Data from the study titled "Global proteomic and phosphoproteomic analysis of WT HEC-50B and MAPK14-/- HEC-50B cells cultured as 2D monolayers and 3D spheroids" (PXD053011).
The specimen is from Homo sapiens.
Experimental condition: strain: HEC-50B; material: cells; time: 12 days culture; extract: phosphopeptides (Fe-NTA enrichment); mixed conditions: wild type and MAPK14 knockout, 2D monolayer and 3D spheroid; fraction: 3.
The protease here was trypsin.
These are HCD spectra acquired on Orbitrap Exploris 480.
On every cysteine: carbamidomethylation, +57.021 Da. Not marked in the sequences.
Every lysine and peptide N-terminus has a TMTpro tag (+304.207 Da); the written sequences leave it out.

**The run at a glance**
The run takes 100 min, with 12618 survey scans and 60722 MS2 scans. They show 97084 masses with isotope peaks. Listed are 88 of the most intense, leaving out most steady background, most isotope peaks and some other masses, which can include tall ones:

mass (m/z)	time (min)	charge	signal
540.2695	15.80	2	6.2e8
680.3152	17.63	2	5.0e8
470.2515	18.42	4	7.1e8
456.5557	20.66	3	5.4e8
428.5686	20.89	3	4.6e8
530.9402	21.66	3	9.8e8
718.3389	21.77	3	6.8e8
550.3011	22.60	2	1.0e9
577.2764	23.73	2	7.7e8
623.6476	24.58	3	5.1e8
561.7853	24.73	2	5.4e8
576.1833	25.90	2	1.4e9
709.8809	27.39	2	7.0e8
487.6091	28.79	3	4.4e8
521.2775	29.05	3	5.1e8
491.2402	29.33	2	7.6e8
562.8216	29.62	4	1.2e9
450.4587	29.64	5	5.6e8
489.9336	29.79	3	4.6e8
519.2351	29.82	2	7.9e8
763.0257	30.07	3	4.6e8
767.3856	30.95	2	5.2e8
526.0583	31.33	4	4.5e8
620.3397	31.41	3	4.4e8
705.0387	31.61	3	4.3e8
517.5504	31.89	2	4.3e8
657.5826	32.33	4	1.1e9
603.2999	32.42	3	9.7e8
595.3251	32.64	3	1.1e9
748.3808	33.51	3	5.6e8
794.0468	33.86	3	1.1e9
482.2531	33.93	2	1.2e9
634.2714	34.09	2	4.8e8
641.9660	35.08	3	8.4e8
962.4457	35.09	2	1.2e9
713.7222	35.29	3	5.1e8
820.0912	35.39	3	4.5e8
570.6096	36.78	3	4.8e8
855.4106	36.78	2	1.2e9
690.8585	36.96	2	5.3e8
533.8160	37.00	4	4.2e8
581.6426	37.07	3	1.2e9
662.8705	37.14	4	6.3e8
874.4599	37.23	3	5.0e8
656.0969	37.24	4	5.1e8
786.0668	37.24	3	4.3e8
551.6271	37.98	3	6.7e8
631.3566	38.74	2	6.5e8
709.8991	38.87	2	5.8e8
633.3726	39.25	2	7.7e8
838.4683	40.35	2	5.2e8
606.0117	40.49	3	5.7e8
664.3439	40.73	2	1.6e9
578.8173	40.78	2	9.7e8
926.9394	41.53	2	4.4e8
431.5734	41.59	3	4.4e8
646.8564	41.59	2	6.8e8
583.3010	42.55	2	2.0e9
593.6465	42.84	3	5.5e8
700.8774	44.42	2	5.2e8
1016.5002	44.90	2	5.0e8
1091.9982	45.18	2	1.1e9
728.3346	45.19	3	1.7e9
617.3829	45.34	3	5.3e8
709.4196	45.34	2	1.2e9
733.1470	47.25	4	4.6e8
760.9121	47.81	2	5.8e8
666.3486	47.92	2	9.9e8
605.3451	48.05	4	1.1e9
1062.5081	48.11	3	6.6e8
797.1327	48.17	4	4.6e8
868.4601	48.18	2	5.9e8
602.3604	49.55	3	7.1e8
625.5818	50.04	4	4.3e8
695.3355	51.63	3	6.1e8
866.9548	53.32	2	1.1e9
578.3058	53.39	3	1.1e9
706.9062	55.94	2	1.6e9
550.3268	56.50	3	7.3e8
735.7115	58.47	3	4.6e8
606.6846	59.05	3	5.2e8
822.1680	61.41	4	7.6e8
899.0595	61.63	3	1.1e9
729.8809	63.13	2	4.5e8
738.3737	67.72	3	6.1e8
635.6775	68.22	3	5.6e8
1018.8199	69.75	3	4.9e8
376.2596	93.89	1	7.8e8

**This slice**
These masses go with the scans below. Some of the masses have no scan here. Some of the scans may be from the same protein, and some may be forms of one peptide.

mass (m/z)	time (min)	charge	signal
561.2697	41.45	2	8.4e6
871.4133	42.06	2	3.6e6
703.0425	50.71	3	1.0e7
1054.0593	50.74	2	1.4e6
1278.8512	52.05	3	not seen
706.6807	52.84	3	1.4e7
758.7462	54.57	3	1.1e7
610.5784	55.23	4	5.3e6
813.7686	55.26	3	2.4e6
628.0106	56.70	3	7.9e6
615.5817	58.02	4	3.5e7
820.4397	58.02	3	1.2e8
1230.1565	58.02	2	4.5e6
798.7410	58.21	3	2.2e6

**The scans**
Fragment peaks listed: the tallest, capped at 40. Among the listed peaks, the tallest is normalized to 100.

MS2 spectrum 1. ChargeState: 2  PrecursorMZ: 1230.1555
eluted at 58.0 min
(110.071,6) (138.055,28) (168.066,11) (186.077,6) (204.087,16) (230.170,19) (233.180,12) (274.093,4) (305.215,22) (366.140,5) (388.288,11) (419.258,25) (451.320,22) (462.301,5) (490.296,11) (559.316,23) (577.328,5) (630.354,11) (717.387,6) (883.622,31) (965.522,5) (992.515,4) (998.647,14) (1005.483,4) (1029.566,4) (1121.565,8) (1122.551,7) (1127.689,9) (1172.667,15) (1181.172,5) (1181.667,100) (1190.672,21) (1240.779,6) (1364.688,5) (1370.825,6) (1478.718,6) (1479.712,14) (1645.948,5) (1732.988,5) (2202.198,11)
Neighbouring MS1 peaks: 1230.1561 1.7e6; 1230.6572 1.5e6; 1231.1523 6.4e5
Assignments: 451.320 = y1 | 883.622 = y2 | 998.647 = y3 | 1127.689 = y4 | 1240.779 = y5 | 419.258 = b1 | 490.296 = b2 | 577.328 = b3 | 559.316 = b3-H2O | 630.354 = b4-H2O | 717.387 = b5-H3PO4 | 992.515 = b7-H3PO4 | 1121.565 = b8-H3PO4 | 1478.718 = b11-H3PO4 | 462.301 = a2 | 1181.172 = parent-H3PO4++ | 305.215 = intact tag
Best hit: NASAS(ph)FQELEDKK
Assignment confidence: fairly confident, 85%
Next best: NAS(ph)ASFQELEDKK (doubtful, 15%)
The doubt is over which residue is modified.

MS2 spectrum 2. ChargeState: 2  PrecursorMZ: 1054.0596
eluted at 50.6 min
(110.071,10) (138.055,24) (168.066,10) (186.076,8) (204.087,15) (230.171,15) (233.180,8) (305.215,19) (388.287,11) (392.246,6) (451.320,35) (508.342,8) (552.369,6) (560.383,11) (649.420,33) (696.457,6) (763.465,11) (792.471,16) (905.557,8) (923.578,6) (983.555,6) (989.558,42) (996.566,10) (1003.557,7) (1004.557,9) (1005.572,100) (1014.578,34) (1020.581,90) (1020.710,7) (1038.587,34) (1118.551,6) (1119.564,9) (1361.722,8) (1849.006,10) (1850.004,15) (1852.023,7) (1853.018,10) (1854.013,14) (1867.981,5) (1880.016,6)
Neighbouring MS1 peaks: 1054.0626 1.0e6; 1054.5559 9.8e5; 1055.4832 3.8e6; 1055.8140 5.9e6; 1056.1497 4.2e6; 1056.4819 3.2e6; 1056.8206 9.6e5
Assignments: 451.320 = y1 | 552.369 = y2 | 649.420 = y3 | 763.465 = y4 | 989.558 = y6 | 560.383 = b2 | 1118.551 = b6 | 792.471 = b4-H3PO4 | 905.557 = b5-H3PO4 | 1020.581 = b6-H3PO4 | 305.215 = intact tag
Best hit: VRYS(ph)LDPENPTK
Assignment confidence: confident, 99%

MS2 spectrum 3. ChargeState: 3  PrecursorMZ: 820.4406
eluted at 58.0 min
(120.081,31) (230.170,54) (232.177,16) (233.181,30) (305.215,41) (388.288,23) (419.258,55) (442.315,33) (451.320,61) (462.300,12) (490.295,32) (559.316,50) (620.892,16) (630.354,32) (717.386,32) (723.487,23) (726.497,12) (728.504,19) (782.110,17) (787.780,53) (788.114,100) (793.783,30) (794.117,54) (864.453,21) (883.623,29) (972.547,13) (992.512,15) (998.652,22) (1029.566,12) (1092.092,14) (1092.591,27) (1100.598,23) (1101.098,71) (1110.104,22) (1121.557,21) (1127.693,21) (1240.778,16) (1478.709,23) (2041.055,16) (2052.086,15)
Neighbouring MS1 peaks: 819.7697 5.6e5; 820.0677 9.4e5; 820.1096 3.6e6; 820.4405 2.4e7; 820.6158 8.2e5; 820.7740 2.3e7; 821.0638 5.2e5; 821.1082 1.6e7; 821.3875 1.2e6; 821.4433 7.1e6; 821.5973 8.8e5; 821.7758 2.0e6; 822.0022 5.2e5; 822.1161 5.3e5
Same neutral mass as scan 1, at another charge and at about the same time. A modification may sit on another residue here, which would move the fragments between the two sites. Recurring here: that scan's b1, b2, y1, y2, y3, y4 and y5.
Assignments: 451.320 = y1 | 883.623 = y2 | 442.315 = y2++ | 998.652 = y3 | 1127.693 = y4 | 1240.778 = y5 | 620.892 = y5++ | 2041.055 = y12 | 419.258 = b1 | 490.295 = b2 | 559.316 = b3-H3PO4 | 630.354 = b4-H3PO4 | 717.386 = b5-H3PO4 | 864.453 = b6-H3PO4 | 992.512 = b7-H3PO4 | 1121.557 = b8-H3PO4 | 1478.709 = b11-H3PO4 | 462.300 = a2 | 787.780 = parent-H3PO4+++ | 120.081 = imm. F | 305.215 = intact tag | 788.114 = parent-H3PO4+++ M+1
Best hit: NAS(ph)ASFQELEDKK
Assignment confidence: fairly confident, 90%
Next best: NASAS(ph)FQELEDKK (doubtful, 10%)
The doubt is over which residue is modified.

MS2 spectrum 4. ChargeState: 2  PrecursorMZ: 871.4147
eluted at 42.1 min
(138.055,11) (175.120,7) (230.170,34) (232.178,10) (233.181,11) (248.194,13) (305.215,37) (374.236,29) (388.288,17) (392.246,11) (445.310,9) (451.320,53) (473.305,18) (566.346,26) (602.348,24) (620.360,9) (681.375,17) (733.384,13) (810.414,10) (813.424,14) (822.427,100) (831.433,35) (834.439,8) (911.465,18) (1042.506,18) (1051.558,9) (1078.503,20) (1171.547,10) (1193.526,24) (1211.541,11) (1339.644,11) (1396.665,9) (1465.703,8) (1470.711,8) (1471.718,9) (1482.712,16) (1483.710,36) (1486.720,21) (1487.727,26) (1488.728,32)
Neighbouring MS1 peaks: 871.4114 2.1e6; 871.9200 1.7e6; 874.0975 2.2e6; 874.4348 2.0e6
Assignments: 451.320 = y1 | 566.346 = y2 | 681.375 = y3 | 810.414 = y4 | 911.465 = y5 | 1042.506 = y6 | 1171.547 = y7 | 473.305 = b2-H3PO4 | 602.348 = b3-H3PO4 | 733.384 = b4-H3PO4 | 834.439 = b5-H3PO4 | 1078.503 = b7-H3PO4 | 1193.526 = b8-H3PO4 | 822.427 = parent-H3PO4++ | 305.215 = intact tag
Best hit: S(ph)VEMTEDDK
Assignment confidence: confident, 99%

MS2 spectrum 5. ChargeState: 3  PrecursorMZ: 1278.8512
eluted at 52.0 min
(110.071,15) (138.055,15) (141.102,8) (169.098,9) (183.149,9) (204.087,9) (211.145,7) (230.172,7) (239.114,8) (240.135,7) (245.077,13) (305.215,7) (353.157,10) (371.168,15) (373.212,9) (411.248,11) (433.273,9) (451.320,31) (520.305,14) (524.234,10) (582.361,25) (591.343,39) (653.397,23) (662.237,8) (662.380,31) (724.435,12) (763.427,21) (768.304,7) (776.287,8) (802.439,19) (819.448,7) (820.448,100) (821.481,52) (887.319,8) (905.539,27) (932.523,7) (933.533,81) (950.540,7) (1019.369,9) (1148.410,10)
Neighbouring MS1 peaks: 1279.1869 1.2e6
Assignments: 371.168 = y3 | 662.237 = y5 | 776.287 = y6 | 1019.369 = y8 | 1148.410 = y9 | 433.273 = b2 | 520.305 = b3 | 591.343 = b4 | 662.380 = b5 | 763.427 = b6 | 820.448 = b7 | 933.533 = b8 | 353.157 = y3-H2O | 887.319 = y7-H2O | 802.439 = b7-H2O | 905.539 = a8 | 183.149 = internal IP-CO | 211.145 = internal IP | 239.114 = internal HT | 245.077 = internal DE | 110.071 = imm. H | 305.215 = intact tag
Best hit: GASAATGIPLES(ph)DEDSNDNDNDIENENCMHTN selected as M+1
Assignment confidence: tentative, 45%
Next best: GASAATGIPLESDEDS(ph)NDNDNDIENENCMHTN selected as M+1 (tentative, 40%)
The doubt is over which residue is modified.

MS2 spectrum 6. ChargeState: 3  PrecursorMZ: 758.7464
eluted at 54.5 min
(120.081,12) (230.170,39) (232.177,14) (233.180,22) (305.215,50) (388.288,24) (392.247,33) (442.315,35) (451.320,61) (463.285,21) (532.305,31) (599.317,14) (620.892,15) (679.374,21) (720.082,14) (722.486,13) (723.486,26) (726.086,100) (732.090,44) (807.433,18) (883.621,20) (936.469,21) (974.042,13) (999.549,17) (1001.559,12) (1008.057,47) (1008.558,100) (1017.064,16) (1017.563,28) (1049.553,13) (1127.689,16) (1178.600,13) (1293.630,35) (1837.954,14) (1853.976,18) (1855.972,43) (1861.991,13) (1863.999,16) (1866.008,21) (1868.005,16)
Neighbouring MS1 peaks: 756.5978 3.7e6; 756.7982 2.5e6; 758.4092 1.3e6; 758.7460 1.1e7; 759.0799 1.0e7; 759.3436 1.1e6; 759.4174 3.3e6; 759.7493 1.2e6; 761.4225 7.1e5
Relative to scan 1, this peptide measures about 185.08 Da lighter. Recurring here: scan 1's y1, y2 and y4. Shifted by that mass: that scan's b3 to 392.247 (b1 here).
Assignments: 451.320 = y1 | 883.621 = y2 | 442.315 = y2++ | 1127.689 = y4 | 620.892 = y5++ | 392.247 = b1 | 463.285 = b2 | 532.305 = b3-H3PO4 | 679.374 = b4-H3PO4 | 807.433 = b5-H3PO4 | 936.469 = b6-H3PO4 | 1049.553 = b7-H3PO4 | 1178.600 = b8-H3PO4 | 1293.630 = b9-H3PO4 | 726.086 = parent-H3PO4+++ | 120.081 = imm. F | 305.215 = intact tag
Best hit: SAS(ph)FQELEDKK
Assignment confidence: confident, 99%

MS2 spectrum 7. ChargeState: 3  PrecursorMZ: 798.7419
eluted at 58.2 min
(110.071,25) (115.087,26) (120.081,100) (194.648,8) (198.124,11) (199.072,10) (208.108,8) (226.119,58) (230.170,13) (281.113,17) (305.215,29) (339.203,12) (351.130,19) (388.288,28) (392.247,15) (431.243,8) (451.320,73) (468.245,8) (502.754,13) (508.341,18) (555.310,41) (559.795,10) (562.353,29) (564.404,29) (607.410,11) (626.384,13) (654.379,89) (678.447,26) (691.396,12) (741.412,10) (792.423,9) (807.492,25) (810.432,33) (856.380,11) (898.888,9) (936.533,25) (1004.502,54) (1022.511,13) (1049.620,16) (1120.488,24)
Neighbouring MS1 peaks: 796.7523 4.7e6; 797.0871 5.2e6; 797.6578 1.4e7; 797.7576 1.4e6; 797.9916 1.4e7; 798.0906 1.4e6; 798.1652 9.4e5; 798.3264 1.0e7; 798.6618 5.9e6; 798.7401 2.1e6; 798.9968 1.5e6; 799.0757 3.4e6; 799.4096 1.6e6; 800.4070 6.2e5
Assignments: 451.320 = y1 | 564.404 = y2 | 678.447 = y3 | 807.492 = y4 | 936.533 = y5 | 1049.620 = y6 | 392.247 = b1 | 555.310 = b2 | 654.379 = b3 | 741.412 = b4 | 1120.488 = b7 | 810.432 = b5-H3PO4 | 1022.511 = b7-H3PO4 | 626.384 = a3 | 198.124 = internal PQ-CO | 226.119 = internal PQ | 339.203 = internal PQL | 468.245 = internal PQLE | 305.215 = intact tag
Best hit: SYVSS(ph)PDPQLEENLK
Assignment confidence: confident, 98%

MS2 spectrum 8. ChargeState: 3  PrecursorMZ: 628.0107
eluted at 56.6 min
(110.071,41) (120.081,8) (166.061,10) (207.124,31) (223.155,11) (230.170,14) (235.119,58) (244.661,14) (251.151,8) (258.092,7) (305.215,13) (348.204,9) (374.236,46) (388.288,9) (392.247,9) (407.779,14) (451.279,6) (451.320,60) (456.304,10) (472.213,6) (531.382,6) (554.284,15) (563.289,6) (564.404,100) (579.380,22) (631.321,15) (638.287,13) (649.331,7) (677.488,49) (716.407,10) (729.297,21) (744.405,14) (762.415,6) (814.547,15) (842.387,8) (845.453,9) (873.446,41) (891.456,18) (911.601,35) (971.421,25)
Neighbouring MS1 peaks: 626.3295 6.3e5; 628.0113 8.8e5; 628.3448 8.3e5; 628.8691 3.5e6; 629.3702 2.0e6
Assignments: 451.320 = y1 | 564.404 = y2 | 677.488 = y3 | 814.547 = y4 | 407.779 = y4++ | 911.601 = y5 | 456.304 = y5++ | 472.213 = b1 | 729.297 = b3 | 842.387 = b4 | 971.421 = b5 | 631.321 = b3-H3PO4 | 744.405 = b4-H3PO4 | 873.446 = b5-H3PO4 | 554.284 = b7-H3PO4++ | 207.124 = internal PH-CO | 223.155 = internal HI-CO | 235.119 = internal PH | 251.151 = internal HI | 258.092 = internal PC | 348.204 = internal PHI | 110.071 = imm. H | 305.215 = intact tag
Best hit: S(ph)PCLEPHILK
Assignment confidence: confident, 99%

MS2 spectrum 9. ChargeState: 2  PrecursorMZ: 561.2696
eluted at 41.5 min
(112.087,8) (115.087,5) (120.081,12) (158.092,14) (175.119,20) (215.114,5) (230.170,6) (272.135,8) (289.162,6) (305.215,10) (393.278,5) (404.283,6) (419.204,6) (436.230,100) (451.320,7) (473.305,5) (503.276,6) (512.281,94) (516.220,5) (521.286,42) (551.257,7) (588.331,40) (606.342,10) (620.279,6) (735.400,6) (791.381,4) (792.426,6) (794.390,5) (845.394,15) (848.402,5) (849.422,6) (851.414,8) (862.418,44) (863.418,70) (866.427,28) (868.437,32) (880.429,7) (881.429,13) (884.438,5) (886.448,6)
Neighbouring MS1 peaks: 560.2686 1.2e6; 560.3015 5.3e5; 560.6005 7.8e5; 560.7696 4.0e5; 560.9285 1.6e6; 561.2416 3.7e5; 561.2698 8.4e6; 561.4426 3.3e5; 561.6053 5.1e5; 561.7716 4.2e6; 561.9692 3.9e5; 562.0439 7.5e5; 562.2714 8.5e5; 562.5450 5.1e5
Assignments: 175.119 = y1 | 289.162 = y3 | 436.230 = y4 | 551.257 = y5 | 404.283 = b1 | 158.092 = y1-NH3 | 215.114 = y2-NH3 | 272.135 = y3-NH3 | 419.204 = y4-NH3 | 620.279 = y6-H3PO4 | 473.305 = b2-H3PO4 | 588.331 = b3-H3PO4 | 735.400 = b4-H3PO4 | 792.426 = b5-H3PO4 | 512.281 = parent-H3PO4++ | 112.087 = imm. R-NH3 | 120.081 = imm. F | 305.215 = intact tag
Best hit: VS(ph)DFGGR
Assignment confidence: confident, 99%

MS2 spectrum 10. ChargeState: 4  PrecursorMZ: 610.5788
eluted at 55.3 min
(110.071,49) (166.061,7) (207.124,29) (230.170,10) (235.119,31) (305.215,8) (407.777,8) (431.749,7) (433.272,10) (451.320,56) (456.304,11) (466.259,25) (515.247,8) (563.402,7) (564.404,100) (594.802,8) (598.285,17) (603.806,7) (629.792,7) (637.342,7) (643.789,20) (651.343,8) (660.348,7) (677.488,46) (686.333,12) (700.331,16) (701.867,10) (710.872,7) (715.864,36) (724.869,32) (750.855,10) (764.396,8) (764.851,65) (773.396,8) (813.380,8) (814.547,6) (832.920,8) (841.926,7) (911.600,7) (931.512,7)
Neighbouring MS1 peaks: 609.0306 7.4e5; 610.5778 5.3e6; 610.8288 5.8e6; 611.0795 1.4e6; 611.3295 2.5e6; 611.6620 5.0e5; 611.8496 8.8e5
Relative to scan 8, the neutral mass is about 557.28 Da heavier. Shared peaks include scan 8's y1, y2, y3, y4, y4++, y5 and y5++.
Assignments: 451.320 = y1 | 564.404 = y2 | 677.488 = y3 | 814.547 = y4 | 407.777 = y4++ | 911.600 = y5 | 456.304 = y5++ | 433.272 = b1 | 431.749 = b4++ | 515.247 = b5++ | 643.789 = b7++ | 700.331 = b8++ | 764.851 = b9++ | 813.380 = b10++ | 931.512 = b5-H3PO4 | 466.259 = b5-H3PO4++ | 594.802 = b7-H3PO4++ | 651.343 = b8-H3PO4++ | 715.864 = b9-H3PO4++ | 764.396 = b10-H3PO4++ | 832.920 = b11-H3PO4++ | 207.124 = internal PH-CO | 235.119 = internal PH | 110.071 = imm. H | 305.215 = intact tag
Best hit: QLCRS(ph)PCLEPHILK
Assignment confidence: confident, 99%

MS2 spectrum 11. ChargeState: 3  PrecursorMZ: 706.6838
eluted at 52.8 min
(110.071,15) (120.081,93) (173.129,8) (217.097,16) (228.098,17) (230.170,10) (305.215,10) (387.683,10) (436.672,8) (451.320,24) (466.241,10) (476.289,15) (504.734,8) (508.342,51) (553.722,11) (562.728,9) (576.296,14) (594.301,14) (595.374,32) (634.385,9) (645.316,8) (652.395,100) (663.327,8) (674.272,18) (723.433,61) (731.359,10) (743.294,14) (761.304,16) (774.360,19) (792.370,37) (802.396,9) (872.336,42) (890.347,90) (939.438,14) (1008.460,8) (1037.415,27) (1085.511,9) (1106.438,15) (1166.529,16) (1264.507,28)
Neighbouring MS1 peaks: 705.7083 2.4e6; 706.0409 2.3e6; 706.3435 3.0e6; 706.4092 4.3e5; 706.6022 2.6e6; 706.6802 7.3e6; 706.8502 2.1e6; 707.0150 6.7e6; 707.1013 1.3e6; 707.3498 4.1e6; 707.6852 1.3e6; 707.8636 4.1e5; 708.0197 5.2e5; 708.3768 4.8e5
Assignments: 451.320 = y1 | 508.342 = y2 | 595.374 = y3 | 652.395 = y4 | 723.433 = y5 | 674.272 = b3 | 761.304 = b4 | 890.347 = b5 | 1037.415 = b6 | 634.385 = y4-H2O | 576.296 = b3-H3PO4 | 663.327 = b4-H3PO4 | 743.294 = b4-H2O | 792.370 = b5-H3PO4 | 872.336 = b5-H2O | 939.438 = b6-H3PO4 | 1106.438 = b7-H2O | 1264.507 = b9-H2O | 120.081 = imm. F | 305.215 = intact tag
Best hit: SS(ph)DSEFSASLAGSGK
Assignment confidence: leaning, 70%
Next best: S(ph)SDSEFSASLAGSGK (doubtful, 25%)
The doubt is over which residue is modified.

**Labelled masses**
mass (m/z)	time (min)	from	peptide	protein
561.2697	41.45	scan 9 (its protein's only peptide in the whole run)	VS(ph)DFGGR	RPA1 (rests on one peptide)
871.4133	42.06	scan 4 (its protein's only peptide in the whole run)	S(ph)VEMTEDDK	WNK3 (rests on one peptide)
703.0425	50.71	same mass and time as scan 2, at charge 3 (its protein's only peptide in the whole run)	VRYS(ph)LDPENPTK	RPL17 (rests on one peptide)
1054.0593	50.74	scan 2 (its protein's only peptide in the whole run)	VRYS(ph)LDPENPTK	RPL17 (rests on one peptide)
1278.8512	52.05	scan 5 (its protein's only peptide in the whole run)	GASAATGIPLES(ph)DEDSNDNDNDIENENCMHTN selected as M+1 (only a guess)	USP15, if the peptide is right (rests on one peptide)
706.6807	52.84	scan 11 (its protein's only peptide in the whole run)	SS(ph)DSEFSASLAGSGK (site uncertain)	WNK3 (rests on one peptide)
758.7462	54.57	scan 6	SAS(ph)FQELEDKK	DNAJC2
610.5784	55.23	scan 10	QLCRS(ph)PCLEPHILK	ZC3H12C
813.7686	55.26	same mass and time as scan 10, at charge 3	QLCRS(ph)PCLEPHILK	ZC3H12C
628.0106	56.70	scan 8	S(ph)PCLEPHILK	ZC3H12C
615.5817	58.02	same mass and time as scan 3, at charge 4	NAS(ph)ASFQELEDKK (site uncertain)	DNAJC2
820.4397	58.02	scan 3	NAS(ph)ASFQELEDKK (site uncertain)	DNAJC2
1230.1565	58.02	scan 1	NASAS(ph)FQELEDKK (site uncertain)	DNAJC2
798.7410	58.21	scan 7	SYVSS(ph)PDPQLEENLK	ZC3H12C

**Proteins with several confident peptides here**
- Scans 1, 3 and 6: 2 peptides of DnaJ homolog subfamily C member 2 (DNAJC2, Q99543). These scans cover residues 45-57 of its 621 residues.
- Scans 4 and 11: 2 peptides of Serine/threonine-protein kinase WNK3 (WNK3, Q9BYP7). These scans cover residues 62-70 and 1470-1484 of its 1800 residues.
- Scans 7, 8 and 10: 3 peptides of Probable ribonuclease ZC3H12C (ZC3H12C, Q9C0D7). These scans cover residues 119-132 and 647-661 of its 883 residues.